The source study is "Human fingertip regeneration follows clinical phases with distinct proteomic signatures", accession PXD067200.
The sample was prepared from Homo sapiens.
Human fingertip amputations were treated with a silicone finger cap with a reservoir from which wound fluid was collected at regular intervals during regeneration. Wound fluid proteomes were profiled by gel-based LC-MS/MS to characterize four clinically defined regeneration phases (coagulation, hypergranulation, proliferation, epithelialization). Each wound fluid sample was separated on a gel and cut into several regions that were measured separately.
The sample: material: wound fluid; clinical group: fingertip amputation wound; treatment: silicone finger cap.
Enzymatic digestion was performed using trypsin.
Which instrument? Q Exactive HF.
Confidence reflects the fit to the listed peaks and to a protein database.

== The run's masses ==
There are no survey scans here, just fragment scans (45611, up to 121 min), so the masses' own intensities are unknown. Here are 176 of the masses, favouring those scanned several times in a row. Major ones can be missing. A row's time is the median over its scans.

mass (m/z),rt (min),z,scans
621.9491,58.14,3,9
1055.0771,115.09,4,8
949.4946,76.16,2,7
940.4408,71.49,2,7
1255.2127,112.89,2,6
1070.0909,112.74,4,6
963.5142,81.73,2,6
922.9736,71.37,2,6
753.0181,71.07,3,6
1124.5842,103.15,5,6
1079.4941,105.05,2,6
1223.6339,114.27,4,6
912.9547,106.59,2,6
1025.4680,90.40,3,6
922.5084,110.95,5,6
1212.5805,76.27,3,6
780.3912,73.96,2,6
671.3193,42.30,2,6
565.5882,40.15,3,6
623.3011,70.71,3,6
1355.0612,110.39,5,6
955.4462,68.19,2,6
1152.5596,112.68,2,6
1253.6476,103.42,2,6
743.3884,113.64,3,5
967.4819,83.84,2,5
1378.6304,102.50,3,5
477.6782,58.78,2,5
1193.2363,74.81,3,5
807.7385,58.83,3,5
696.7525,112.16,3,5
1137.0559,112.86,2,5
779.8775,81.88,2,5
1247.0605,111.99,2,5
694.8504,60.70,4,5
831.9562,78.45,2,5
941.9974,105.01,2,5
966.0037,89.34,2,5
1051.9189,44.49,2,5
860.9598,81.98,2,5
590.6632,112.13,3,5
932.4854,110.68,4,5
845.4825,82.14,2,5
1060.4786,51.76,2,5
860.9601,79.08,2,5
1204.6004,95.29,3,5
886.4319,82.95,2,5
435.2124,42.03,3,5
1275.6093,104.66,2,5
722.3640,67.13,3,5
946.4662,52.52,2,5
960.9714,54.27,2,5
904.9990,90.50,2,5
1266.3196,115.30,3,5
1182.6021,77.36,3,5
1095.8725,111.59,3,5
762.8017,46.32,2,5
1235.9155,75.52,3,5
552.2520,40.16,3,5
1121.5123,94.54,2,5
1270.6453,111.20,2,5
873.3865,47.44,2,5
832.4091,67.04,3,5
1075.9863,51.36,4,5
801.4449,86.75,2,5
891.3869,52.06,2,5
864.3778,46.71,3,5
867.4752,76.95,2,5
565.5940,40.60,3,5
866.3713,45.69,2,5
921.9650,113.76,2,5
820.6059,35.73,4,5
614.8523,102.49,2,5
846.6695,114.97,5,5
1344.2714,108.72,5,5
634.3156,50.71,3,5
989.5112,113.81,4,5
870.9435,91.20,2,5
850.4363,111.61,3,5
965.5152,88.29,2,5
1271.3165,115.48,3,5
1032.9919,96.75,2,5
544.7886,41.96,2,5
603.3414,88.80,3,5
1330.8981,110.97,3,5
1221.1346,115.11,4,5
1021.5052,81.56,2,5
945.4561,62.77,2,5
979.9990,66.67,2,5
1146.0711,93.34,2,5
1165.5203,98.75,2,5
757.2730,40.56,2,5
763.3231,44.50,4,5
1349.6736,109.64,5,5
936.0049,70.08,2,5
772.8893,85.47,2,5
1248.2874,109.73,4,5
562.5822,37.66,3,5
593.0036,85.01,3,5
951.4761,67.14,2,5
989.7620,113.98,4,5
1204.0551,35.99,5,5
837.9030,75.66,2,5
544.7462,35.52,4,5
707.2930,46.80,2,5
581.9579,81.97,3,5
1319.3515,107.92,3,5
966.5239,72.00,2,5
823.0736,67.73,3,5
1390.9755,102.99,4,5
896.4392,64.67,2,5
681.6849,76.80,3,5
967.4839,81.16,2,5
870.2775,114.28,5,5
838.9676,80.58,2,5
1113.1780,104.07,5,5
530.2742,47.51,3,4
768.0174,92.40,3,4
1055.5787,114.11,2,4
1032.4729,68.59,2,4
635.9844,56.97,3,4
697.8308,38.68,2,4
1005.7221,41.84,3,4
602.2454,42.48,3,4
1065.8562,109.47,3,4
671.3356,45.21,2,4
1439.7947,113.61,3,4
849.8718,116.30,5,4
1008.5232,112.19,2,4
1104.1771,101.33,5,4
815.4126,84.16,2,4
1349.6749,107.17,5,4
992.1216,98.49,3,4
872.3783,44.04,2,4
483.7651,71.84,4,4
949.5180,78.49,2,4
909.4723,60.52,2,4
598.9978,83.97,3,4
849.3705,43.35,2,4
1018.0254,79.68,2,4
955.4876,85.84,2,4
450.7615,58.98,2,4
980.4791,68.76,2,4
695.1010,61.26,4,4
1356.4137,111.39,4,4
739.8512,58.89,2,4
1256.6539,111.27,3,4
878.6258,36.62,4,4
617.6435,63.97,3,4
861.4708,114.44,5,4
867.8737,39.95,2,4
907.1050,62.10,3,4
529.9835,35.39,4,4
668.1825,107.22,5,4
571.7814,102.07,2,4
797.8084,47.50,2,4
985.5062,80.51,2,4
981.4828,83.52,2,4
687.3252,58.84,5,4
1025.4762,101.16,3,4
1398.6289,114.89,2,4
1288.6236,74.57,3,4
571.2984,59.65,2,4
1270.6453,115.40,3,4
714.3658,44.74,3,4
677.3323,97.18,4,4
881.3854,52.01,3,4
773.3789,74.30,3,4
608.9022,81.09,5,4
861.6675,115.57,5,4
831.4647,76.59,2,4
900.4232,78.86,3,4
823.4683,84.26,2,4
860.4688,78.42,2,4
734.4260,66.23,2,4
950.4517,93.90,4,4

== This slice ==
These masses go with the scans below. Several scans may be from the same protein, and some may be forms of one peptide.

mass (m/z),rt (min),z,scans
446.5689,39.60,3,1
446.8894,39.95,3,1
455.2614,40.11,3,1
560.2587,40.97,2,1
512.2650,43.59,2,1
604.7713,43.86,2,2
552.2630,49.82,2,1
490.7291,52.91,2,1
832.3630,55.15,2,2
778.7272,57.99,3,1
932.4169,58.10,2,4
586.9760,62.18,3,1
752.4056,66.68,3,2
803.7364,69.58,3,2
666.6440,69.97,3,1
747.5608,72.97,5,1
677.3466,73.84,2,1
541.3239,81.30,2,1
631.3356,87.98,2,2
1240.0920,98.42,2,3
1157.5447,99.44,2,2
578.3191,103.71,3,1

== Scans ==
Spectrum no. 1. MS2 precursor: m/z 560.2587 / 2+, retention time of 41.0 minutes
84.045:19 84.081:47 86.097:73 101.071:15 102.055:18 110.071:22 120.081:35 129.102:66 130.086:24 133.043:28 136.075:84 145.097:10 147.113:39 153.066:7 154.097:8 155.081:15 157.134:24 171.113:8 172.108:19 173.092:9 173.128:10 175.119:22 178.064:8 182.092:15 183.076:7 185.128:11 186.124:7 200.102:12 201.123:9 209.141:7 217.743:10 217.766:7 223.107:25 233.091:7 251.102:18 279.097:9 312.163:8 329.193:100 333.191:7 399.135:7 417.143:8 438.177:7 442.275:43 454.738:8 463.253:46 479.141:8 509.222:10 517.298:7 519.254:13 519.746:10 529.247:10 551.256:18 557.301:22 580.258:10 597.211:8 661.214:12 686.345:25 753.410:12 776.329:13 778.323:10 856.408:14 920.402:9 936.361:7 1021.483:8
Possible identities:
1. QASM(+15.99)EDIPGR - confident
Interpreted peaks: 329.193 y3 | 86.097 imm. L/I | 442.275 y4 | 686.345 y6 | 557.301 y5 | 175.119 y1 | 172.108 a2 | 84.045 imm. E-H2O | 551.256 p-H2O++ | 102.055 imm. E | 182.092 b2-H2O | 101.071 a1 | 856.408 y8-CH4SO | 200.102 b2 | 661.214 b6-NH3 | 417.143 b4-NH3 | 479.141 internal-SM(+15.99)ED | 312.163 y3-NH3 | 183.076 b2-NH3

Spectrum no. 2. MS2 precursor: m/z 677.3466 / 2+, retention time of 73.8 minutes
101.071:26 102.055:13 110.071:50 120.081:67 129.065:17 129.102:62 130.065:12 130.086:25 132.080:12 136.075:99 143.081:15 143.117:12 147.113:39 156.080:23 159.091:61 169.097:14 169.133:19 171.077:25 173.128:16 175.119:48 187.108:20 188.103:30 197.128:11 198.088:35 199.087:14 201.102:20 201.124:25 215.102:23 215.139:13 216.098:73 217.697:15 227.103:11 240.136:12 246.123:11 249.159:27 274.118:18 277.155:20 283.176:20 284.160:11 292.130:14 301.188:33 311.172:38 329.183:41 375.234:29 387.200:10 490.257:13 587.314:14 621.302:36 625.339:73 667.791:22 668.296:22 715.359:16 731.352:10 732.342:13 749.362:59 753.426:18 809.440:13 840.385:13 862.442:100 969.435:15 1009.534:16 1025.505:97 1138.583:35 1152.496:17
Possible identities:
1. NTLYLQMS(+27.99)SLR - leaning
2. NTLYLQMSS(+27.99)LR - doubtful
The fragments leave the site open.
Interpreted peaks (first sequence): 862.442 y7 | 136.075 imm. Y | 1025.505 y8 | 216.098 b2 | 749.362 y6 | 175.119 y1 | 329.183 b3 | 311.172 b3-H2O | 621.302 y5 | 1138.583 y9 | 198.088 b2-H2O | 301.188 a3 | 188.103 a2 | 375.234 y3 | 249.159 internal-LY-CO | 101.071 imm. Q | 201.124 internal-SL | 277.155 internal-LY | 173.128 internal-SL-CO | 587.314 b5-H2O | 490.257 y4 | 215.139 internal-TL | 732.342 y6-NH3 | 197.128 internal-TL-H2O | 731.352 y6-H2O

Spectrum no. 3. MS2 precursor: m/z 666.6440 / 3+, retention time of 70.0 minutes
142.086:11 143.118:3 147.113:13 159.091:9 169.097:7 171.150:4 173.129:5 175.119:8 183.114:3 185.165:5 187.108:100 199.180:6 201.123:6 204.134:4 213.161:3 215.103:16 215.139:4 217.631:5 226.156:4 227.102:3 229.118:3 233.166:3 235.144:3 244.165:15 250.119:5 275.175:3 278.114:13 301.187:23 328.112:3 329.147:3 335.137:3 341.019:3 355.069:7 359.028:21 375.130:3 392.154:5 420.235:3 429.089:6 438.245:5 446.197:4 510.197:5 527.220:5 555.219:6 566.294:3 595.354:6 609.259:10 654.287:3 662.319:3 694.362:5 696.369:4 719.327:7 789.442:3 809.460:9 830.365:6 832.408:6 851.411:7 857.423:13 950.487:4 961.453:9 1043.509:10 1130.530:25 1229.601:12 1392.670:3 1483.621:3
Possible identities:
1. DVGGYNYVSWYQQHPGK - confident
Interpreted peaks: 187.108 a2 | 1130.530 y9 | 301.187 y3 | 215.103 b2 | 147.113 y1 | 857.423 y7 | 278.114 internal-YN | 1229.601 y10 | 1043.509 y8 | 159.091 imm. W | 438.245 y4 | 392.154 internal-GGYN | 694.362 y6 | 250.119 internal-YN-CO | 204.134 y2 | 1392.670 y11 | 329.147 b4 | 420.235 y4-H2O | 335.137 internal-GYN

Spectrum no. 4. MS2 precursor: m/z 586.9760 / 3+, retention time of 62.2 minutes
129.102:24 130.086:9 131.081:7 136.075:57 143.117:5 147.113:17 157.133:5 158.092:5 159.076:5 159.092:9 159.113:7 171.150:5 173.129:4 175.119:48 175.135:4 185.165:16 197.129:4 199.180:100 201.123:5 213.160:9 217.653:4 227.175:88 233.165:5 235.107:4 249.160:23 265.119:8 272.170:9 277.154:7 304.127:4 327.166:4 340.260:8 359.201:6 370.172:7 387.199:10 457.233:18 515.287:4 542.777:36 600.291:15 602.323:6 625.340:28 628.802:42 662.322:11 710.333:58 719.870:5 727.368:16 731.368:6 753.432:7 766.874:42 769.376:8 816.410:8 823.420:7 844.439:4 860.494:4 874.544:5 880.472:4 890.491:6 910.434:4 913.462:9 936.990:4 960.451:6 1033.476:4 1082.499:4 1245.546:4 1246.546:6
Possible identities:
1. LLIYGN(+0.98)SNRPSGVPDR - confident
Interpreted peaks: 199.180 a2 | 227.175 b2 | 710.333 y13++ | 136.075 imm. Y | 175.119 y1 | 628.802 y12++ | 766.874 y14++ | 542.777 y10++ | 249.160 internal-IY-CO | 727.368 y7 | 600.291 y11++ | 387.199 y3 | 340.260 b3 | 823.420 y15++ | 370.172 y3-NH3 | 277.154 internal-IY | 158.092 y1-NH3 | 197.129 internal-VP

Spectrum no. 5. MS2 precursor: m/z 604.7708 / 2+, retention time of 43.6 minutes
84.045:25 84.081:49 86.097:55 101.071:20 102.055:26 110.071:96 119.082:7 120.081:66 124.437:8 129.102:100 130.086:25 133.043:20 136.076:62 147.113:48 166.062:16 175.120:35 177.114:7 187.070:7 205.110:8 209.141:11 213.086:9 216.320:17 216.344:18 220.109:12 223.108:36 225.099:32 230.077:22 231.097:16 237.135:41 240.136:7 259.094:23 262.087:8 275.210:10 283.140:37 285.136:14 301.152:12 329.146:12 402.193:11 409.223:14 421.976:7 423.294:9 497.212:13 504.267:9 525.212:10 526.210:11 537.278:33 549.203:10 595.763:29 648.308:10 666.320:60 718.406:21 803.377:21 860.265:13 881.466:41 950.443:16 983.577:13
Possible identities:
1. EEFHEQSFR - confident
Interpreted peaks: 110.071 imm. H | 120.081 imm. F | 666.320 y5 | 175.120 y1 | 537.278 y4 | 595.763 p-H2O++ | 102.055 a1 | 84.045 imm. E-H2O | 259.094 b2 | 803.377 y6 | 101.071 imm. Q | 950.443 y7 | 231.097 a2 | 409.223 y3 | 402.193 y6++ | 525.212 b4-H2O | 648.308 y5-H2O

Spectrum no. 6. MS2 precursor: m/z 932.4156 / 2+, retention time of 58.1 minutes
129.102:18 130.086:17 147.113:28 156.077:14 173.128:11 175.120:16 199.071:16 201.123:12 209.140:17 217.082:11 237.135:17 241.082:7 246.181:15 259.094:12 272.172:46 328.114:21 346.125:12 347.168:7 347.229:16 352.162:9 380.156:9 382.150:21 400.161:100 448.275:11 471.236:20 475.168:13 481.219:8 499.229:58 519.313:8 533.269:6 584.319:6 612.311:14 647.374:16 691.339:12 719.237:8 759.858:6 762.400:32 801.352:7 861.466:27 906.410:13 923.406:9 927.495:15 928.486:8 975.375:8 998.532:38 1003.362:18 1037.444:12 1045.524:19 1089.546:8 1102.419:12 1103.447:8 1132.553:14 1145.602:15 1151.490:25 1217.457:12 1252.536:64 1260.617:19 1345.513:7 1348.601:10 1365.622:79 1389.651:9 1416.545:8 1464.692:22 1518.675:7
Possible identities:
1. FDHVITNMNNNYEPR - fairly confident
Interpreted peaks: 400.161 b3 | 1365.622 y11 | 1252.536 y10 | 499.229 b4 | 272.172 y2 | 1151.490 y9 | 1464.692 y12 | 382.150 b3-H2O | 471.236 a4 | 237.135 internal-HV | 209.140 internal-HV-CO | 175.120 y1 | 612.311 b5 | 906.410 y7 | 1037.444 y8 | 1348.601 y11-NH3 | 352.162 internal-DHV | 481.219 b4-H2O | 584.319 a5

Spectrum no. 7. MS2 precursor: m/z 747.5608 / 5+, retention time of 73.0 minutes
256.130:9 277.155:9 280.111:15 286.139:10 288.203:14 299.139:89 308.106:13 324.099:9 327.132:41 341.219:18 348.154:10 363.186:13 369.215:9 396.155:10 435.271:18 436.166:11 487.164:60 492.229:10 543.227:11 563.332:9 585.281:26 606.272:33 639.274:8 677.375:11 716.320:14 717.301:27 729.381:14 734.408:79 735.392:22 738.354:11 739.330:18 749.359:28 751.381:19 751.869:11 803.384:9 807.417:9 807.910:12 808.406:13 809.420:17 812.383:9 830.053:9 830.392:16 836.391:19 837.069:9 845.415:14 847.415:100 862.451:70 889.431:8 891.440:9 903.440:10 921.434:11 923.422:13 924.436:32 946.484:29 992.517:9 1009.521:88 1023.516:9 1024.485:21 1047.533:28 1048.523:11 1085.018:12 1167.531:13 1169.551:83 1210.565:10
Possible identities:
1. TPGIWLLHC(+57.02)HVTDHIHAGM(+15.99)ETTYTVLQNEDTK - fairly confident
Interpreted peaks: 847.415 y7 | 606.272 y5 | 946.484 y8 | 1047.533 y9 | 717.301 y6-NH3 | 341.219 a4 | 830.392 y7-NH3 | 716.320 y6-H2O | 363.186 y3 | 1210.565 y21++ | 492.229 y4 | 256.130 b3 | 369.215 b4 | 1023.516 b18++

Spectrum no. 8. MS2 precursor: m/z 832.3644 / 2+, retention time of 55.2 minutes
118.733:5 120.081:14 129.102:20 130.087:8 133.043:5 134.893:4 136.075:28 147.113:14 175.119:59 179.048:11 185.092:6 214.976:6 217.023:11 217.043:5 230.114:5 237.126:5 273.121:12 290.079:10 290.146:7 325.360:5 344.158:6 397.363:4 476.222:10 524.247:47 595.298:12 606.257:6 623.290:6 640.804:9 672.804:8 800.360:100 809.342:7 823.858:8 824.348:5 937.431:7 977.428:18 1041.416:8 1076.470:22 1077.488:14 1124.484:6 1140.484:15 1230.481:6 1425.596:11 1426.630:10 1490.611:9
Possible identities:
1. FGDRFPAM(+15.99)SDAYDR - confident
Interpreted peaks: 800.360 p-CH4SO++ | 175.119 y1 | 524.247 y4 | 136.075 imm. Y | 977.428 y9-CH4SO | 1140.484 b10 | 120.081 imm. F | 595.298 a5 | 273.121 y2-NH3 | 1425.596 b13-CH4SO | 476.222 b4 | 640.804 y11-CH4SO++ | 823.858 p-NH3++ | 1041.416 y9 | 672.804 y11++ | 290.146 y2 | 809.342 y7-CH4SO | 606.257 b11++ | 623.290 b5

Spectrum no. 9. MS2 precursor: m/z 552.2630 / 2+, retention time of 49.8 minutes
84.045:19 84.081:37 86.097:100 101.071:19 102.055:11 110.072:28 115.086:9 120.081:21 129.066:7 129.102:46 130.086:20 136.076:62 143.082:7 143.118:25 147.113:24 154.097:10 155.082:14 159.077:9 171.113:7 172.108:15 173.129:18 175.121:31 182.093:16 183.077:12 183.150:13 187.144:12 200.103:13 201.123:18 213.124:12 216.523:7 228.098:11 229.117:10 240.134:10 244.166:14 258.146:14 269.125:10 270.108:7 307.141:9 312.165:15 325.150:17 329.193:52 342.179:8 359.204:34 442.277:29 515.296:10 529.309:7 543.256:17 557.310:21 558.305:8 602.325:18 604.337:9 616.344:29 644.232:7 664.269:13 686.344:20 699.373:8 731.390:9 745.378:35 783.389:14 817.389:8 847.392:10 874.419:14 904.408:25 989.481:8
Compared with scan 1, the neutral mass is about 15.99 Da lighter. Recurring here: that scan's b2, y1, y3, y4, y5 and y6.
Possible identities:
1. QASMEDIPGR - confident
Interpreted peaks: 86.097 imm. L/I | 329.193 y3 | 175.121 y1 | 442.277 y4 | 904.408 y8 | 557.310 y5 | 686.344 y6 | 84.045 imm. E-H2O | 101.071 a1 | 543.256 p-H2O++ | 182.093 b2-H2O | 312.165 y3-NH3 | 172.108 a2 | 200.103 b2 | 183.077 b2-NH3 | 102.055 imm. E | 269.125 b3-H2O | 817.389 y7 | 644.232 b6-H2O | 270.108 b3-NH3

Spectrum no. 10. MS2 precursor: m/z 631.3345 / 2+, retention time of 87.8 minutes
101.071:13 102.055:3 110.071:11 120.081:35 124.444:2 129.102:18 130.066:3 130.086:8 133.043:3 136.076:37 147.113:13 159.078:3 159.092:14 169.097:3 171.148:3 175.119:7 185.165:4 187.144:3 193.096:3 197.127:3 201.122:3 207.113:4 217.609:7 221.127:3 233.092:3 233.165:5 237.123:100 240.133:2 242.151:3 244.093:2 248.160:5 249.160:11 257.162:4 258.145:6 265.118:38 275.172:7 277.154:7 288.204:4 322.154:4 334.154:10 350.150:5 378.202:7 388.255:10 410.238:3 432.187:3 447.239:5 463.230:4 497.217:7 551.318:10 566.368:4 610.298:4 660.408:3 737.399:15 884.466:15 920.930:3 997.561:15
Possible identities:
1. TYLYWFLQK - confident
Interpreted peaks: 237.123 a2 | 265.118 b2 | 136.076 imm. Y | 120.081 imm. F | 129.102 y1-H2O | 884.466 y6 | 159.092 imm. W | 147.113 y1 | 101.071 imm. Q | 249.160 internal-YL-CO | 388.255 y3 | 334.154 internal-WF | 130.086 y1-NH3 | 277.154 internal-YL | 378.202 b3 | 275.172 y2 | 497.217 internal-YWF | 258.145 y2-NH3 | 447.239 internal-WFL | 350.150 internal-YW | 322.154 internal-YW-CO | 257.162 y2-H2O | 610.298 internal-LYWF | 463.230 internal-LYW | 242.151 internal-LQ

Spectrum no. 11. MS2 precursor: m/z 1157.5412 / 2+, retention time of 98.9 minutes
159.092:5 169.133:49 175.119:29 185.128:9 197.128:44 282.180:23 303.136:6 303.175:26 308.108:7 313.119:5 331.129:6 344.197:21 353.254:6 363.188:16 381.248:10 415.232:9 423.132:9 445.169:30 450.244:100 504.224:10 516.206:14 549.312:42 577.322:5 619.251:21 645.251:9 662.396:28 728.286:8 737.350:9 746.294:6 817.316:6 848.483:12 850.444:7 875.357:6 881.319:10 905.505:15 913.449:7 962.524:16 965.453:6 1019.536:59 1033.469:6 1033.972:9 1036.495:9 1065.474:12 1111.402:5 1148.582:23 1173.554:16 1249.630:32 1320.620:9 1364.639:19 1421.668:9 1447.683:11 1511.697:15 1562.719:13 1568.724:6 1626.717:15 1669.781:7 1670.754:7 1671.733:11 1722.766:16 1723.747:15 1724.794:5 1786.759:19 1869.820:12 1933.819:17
Possible identities:
1. ALPVFC(+57.02)DM(+15.99)DTEGGGWLVFQR - confident
Interpreted peaks: 450.244 y3 | 1019.536 y9 | 169.133 internal-PV-CO | 197.128 internal-PV | 549.312 y4 | 1249.630 y11 | 175.119 y1 | 662.396 y5 | 303.175 y2 | 1148.582 y10 | 282.180 b3 | 344.197 internal-PVF | 619.251 internal-PVFC(+57.02)D | 1364.639 y12 | 1786.759 y15 | 1933.819 y16 | 962.524 y8 | 1511.697 y13 | 905.505 y7 | 1626.717 y14 | 1562.719 y14-CH4SO | 848.483 y6 | 1065.474 y18++ | 1869.820 y16-CH4SO | 381.248 b4 | 504.224 internal-PVFC(+57.02) | 423.132 internal-FC(+57.02)D | 185.128 b2 | 1033.972 y18-CH4SO++ isotope | 308.108 internal-FC(+57.02) | 1033.469 y18-CH4SO++ | 353.254 a4 | 159.092 imm. W

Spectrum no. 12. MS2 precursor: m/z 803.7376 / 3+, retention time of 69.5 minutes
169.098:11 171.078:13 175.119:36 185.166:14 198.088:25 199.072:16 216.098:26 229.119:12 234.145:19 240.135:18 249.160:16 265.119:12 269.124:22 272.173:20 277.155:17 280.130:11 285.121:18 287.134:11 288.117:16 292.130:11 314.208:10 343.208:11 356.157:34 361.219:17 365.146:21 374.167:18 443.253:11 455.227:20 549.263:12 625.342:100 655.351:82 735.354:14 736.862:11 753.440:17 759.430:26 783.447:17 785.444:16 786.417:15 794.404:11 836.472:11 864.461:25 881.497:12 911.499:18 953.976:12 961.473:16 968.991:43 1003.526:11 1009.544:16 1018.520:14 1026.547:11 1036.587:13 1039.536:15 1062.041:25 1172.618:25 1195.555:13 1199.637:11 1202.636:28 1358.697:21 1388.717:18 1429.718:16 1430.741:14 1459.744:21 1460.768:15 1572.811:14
Possible identities: no peptide assigned

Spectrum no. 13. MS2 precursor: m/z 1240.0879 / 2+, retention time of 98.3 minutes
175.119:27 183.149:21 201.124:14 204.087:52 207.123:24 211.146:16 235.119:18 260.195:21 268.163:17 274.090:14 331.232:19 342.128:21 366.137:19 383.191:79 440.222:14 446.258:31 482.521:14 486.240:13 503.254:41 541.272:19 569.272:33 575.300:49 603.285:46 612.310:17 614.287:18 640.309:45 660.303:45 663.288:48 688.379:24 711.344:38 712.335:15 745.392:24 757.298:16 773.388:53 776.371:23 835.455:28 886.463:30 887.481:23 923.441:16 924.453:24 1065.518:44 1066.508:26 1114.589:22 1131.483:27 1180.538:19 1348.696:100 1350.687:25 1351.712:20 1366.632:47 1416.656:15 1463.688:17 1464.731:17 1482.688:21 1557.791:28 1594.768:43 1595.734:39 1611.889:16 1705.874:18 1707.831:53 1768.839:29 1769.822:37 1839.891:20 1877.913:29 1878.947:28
Possible identities:
1. PLGDWAAGTM(+15.99)DPESSIFIEDAIK - confident
Interpreted peaks: 1348.696 y12 | 383.191 b4 | 575.300 y5 | 640.309 b6 | 711.344 b7 | 569.272 b5 | 446.258 y4 | 1768.839 y16 | 835.455 y7 | 1131.483 b11 | 688.379 y6 | 342.128 internal-DPE | 183.149 a2 | 260.195 y2 | 1839.891 y17 | 541.272 a5 | 331.232 y3 | 612.310 a6 | 268.163 b3 | 211.146 b2

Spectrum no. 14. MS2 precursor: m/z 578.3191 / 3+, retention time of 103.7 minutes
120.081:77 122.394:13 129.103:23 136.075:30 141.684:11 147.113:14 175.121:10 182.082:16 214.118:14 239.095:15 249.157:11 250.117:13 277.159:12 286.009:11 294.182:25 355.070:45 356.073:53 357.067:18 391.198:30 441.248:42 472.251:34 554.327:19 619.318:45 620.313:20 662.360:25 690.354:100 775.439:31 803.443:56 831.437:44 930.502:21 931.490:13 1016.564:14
Possible identities:
1. RDTVFALVNYIFFK - confident
Interpreted peaks: 690.354 b6 | 120.081 imm. F | 803.443 b7 | 619.318 b5 | 831.437 y6 | 441.248 y3 | 472.251 b4 | 391.198 internal-NYI | 136.075 imm. Y | 662.360 a6 | 294.182 y2 | 129.103 y1-H2O | 930.502 y7 | 554.327 y4 | 147.113 y1 | 1016.564 b9 | 214.118 internal-VN | 277.159 y2-NH3

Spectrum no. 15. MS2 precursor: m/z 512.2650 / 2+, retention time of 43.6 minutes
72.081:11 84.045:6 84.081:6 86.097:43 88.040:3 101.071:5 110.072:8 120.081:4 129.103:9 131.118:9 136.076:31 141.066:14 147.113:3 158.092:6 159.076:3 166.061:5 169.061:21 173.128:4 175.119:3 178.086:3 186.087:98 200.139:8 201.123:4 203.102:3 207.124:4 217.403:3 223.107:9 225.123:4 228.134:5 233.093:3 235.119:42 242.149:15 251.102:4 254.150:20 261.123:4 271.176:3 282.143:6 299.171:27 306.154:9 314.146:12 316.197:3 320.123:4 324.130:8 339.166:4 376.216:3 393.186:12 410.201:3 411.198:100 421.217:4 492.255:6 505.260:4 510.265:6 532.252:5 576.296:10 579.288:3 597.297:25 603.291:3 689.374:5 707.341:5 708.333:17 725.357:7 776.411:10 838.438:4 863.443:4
Possible identities:
1. ANLQSVPHAS - confident
Interpreted peaks: 411.198 y4 | 186.087 b2 | 86.097 imm. L/I | 235.119 internal-PH | 299.171 b3 | 597.297 y6 | 169.061 b2-NH3 | 708.333 y7-NH3 | 242.149 internal-LQ | 393.186 y4-H2O | 314.146 y3 | 72.081 imm. V | 306.154 internal-PHA | 200.139 internal-NL-CO | 110.072 imm. H | 725.357 y7 | 282.143 b3-NH3 | 510.265 y5 | 158.092 a2 | 492.255 y5-H2O | 84.045 imm. Q-NH3 | 707.341 y7-H2O | 228.134 internal-NL | 101.071 imm. Q | 838.438 y8 | 207.124 internal-PH-CO | 421.217 internal-SVPH | 271.176 a3 | 410.201 b4-NH3 | 88.040 y1-H2O | 579.288 y6-H2O | 159.076 y2-H2O

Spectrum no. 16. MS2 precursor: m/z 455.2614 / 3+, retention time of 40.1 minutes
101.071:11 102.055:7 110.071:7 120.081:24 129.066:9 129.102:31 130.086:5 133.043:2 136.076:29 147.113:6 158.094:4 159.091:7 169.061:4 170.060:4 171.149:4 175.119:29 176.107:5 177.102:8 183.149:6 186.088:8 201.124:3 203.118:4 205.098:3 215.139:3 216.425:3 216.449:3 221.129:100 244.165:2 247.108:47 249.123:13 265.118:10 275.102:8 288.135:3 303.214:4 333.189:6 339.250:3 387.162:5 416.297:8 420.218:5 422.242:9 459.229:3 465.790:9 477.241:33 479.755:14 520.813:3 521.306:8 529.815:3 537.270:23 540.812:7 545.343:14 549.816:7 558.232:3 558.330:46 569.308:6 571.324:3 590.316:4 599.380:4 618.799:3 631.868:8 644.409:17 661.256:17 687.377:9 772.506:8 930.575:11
Possible identities:
1. TFGGGTK(+57.02)LEIKR - leaning
Interpreted peaks: 221.129 a2 | 558.330 y10++ | 175.119 y1 | 120.081 imm. F | 545.343 y4 | 249.123 b2 | 416.297 y3 | 521.306 y9-NH3++ | 631.868 y11++ | 549.816 y10-NH3++ | 102.055 imm. E | 158.094 y1-NH3 | 303.214 y2 | 529.815 y9++ | 520.813 y9-H2O++ | 288.135 b3-H2O

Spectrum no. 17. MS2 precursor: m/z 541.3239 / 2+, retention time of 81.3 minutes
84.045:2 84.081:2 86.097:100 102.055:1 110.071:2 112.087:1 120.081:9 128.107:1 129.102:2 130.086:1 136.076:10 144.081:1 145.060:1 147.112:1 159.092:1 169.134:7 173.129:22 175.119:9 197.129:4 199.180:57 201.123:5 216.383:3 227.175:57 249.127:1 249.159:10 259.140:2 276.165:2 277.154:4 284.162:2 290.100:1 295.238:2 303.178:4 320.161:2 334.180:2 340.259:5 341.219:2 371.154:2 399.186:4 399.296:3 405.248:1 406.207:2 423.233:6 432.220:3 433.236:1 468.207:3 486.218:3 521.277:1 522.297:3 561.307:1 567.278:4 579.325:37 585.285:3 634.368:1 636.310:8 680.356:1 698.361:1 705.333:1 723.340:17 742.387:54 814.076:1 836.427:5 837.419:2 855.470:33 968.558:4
Possible identities:
1. LILYKFD(+14.02)R - tentative
2. LILYK(+14.02)FDR - doubtful
The fragments leave the site open.
Interpreted peaks (first sequence): 86.097 imm. L/I | 199.180 a2 | 227.175 b2 | 742.387 y5 | 579.325 y4 | 855.470 y6 | 136.076 imm. Y | 249.159 internal-LY-CO | 120.081 imm. F | 175.119 y1 | 340.259 b3 | 968.558 y7 | 277.154 internal-LY | 84.081 imm. K-NH3 | 405.248 internal-LYK | 112.087 imm. R-NH3

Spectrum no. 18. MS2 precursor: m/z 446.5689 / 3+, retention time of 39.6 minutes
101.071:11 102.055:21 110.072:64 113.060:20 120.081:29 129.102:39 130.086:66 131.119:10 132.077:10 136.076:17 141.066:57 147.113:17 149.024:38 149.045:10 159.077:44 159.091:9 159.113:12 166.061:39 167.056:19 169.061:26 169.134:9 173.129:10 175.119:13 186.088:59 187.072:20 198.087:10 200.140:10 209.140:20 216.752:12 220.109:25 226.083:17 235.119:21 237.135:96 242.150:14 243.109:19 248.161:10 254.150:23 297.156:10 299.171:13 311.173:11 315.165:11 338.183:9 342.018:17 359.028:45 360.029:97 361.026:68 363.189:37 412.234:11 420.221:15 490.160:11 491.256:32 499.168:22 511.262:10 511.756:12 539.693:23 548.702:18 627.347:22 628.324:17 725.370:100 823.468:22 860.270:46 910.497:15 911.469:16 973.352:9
Relative to scan 15, the neutral mass is about 314.17 Da heavier. The peaks in common include scan 15's b2 and b3. Shifted by that mass: scan 15's y3 to 628.324 (y6 here), y4 to 725.370 (y7 here), y6 to 911.469 (y9 here).
Possible identities:
1. ANLQSVPHASASR - confident
Interpreted peaks: 725.370 y7 | 110.072 imm. H | 186.088 b2 | 363.189 y7++ | 491.256 y5 | 169.061 b2-NH3 | 628.324 y6 | 911.469 y9 | 420.221 y4 | 175.119 y1 | 299.171 b3 | 511.756 y10-NH3++ | 101.071 imm. Q | 315.165 internal-QSV | 511.262 y10-H2O++ | 297.156 internal-QSV-H2O

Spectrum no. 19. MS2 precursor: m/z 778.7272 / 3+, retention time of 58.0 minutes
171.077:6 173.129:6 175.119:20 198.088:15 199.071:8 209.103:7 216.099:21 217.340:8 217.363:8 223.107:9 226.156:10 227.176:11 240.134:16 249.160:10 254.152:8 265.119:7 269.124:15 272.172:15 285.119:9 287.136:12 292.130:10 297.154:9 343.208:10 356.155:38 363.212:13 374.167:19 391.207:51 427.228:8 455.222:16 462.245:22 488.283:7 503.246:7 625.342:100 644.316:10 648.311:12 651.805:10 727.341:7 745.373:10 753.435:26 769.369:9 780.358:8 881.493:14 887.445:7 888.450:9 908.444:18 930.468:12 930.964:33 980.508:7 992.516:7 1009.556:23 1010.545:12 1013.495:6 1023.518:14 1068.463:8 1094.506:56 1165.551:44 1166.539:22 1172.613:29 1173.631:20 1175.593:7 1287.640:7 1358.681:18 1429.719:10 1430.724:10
Possible identities: not identified

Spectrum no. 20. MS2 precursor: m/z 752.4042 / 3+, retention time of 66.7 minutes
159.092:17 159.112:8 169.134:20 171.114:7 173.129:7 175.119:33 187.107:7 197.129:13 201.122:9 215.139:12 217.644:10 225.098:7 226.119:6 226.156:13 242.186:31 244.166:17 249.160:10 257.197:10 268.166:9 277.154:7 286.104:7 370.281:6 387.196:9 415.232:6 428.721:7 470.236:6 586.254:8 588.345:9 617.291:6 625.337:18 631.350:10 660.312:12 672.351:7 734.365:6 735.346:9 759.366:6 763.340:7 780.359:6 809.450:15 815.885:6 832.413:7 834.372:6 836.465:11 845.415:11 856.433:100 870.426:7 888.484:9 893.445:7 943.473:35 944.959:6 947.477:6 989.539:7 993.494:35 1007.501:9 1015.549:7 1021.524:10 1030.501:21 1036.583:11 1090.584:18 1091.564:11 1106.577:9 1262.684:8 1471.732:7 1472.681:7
Possible identities:
1. LKKPVAFSDYIHPVC(+57.02)LPDR - confident
Interpreted peaks: 856.433 y7 | 943.473 y16++ | 993.494 y8 | 175.119 y1 | 242.186 b2 | 660.312 y5 | 845.415 y14++ | 1106.577 y9 | 268.166 internal-PVA | 387.196 y3 | 428.721 y7++ | 415.232 internal-PVAF | 617.291 internal-PVAFSD | 370.281 b3

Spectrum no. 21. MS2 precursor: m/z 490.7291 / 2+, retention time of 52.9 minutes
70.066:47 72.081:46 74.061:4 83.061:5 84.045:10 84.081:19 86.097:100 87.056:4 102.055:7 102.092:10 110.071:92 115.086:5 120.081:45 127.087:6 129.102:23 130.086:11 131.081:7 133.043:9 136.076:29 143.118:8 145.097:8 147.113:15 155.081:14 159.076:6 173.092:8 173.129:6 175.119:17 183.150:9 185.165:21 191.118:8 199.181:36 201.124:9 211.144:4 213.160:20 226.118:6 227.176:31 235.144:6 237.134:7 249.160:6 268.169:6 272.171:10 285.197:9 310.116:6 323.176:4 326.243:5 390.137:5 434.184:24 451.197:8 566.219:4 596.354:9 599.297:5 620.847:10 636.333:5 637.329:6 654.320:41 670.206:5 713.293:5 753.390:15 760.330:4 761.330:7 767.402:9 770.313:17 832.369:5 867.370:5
Possible identities:
1. LPGFDSC(+57.02)GK - confident
Interpreted peaks: 86.097 imm. L/I | 70.066 imm. P | 120.081 imm. F | 434.184 y8++ | 129.102 y1-H2O | 84.081 imm. K-NH3 | 770.313 y7 | 147.113 y1 | 130.086 y1-NH3 | 133.043 imm. C(cam) | 183.150 a2 | 451.197 y4 | 268.169 b3 | 867.370 y8 | 713.293 y6 | 566.219 y5 | 211.144 b2

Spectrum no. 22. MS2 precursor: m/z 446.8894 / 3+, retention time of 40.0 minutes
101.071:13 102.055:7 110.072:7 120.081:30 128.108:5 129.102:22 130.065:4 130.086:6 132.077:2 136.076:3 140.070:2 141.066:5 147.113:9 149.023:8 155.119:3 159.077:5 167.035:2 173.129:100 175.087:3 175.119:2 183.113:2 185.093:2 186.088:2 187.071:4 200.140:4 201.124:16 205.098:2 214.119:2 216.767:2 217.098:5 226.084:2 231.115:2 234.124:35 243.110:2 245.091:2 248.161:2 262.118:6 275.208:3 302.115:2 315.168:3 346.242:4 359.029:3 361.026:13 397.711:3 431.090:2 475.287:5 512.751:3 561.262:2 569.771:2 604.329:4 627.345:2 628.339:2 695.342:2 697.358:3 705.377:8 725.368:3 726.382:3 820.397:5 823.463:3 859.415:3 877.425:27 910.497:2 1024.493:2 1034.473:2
Possible identities:
1. TVNFGDTEEAKK - confident
Interpreted peaks: 173.129 a2 | 234.124 internal-NF-CO | 120.081 imm. F | 877.425 y8 | 129.102 y1-H2O | 201.124 b2 | 147.113 y1 | 705.377 y6 | 102.055 imm. E | 130.086 y1-NH3 | 262.118 internal-NF | 820.397 y7 | 475.287 y4 | 200.140 internal-AK | 346.242 y3 | 604.329 y5 | 512.751 y9++ | 275.208 y2 | 859.415 y8-H2O | 315.168 b3 | 214.119 internal-VN | 1024.493 y9 | 183.113 b2-H2O | 561.262 y10-NH3++ | 569.771 y10++ | 205.098 internal-FG

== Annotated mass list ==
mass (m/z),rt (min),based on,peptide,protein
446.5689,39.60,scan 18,ANLQSVPHASASR,APOL1
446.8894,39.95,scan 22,TVNFGDTEEAKK,SERPINA1
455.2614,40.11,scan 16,TFGGGTK(+57.02)LEIKR (uncertain),-
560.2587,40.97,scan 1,QASM(+15.99)EDIPGR,LXN
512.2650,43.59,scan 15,ANLQSVPHAS,APOL1
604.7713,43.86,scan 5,EEFHEQSFR,HABP2
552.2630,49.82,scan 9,QASMEDIPGR,LXN
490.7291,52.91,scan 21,LPGFDSC(+57.02)GK,HABP2
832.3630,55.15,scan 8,FGDRFPAM(+15.99)SDAYDR,PNP
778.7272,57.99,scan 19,unassigned,-
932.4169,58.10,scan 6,FDHVITNMNNNYEPR,C1QB
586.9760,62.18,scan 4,LLIYGN(+0.98)SNRPSGVPDR,IGLV1-40
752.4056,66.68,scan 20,LKKPVAFSDYIHPVC(+57.02)LPDR,F2
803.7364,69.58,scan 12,unassigned,-
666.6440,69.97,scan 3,DVGGYNYVSWYQQHPGK,IGLV2-11 (or a close relative)
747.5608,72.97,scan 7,TPGIWLLHC(+57.02)HVTDHIHAGM(+15.99)ETTYTVLQNEDTK,CP
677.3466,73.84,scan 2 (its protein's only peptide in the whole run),NTLYLQMS(+27.99)SLR (site uncertain),IGHV3-64D (rests on one peptide)
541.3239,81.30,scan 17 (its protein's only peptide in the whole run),LILYKFD(+14.02)R (site uncertain),IL12RB2 (rests on one peptide)
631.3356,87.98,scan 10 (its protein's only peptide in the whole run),TYLYWFLQK,IGKV2D-26 (rests on one peptide)
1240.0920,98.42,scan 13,PLGDWAAGTM(+15.99)DPESSIFIEDAIK,APOL1
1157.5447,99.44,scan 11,ALPVFC(+57.02)DM(+15.99)DTEGGGWLVFQR,FCN3
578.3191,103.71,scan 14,RDTVFALVNYIFFK,SERPINA1

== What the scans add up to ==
- Scans 5 and 21: 2 peptides of Factor VII-activating protease (HABP2, Q14520). These scans cover residues 295-303 and 383-391 of its 560 residues.
- Scans 13, 15 and 18: 3 peptides of Apolipoprotein L1 (APOL1, O14791). These scans cover residues 51-73 and 291-303 of its 398 residues.
- Scans 14 and 22: 2 peptides of Alpha-1-antitrypsin (SERPINA1, P01009). These scans cover residues 168-179 and 202-215 of its 418 residues.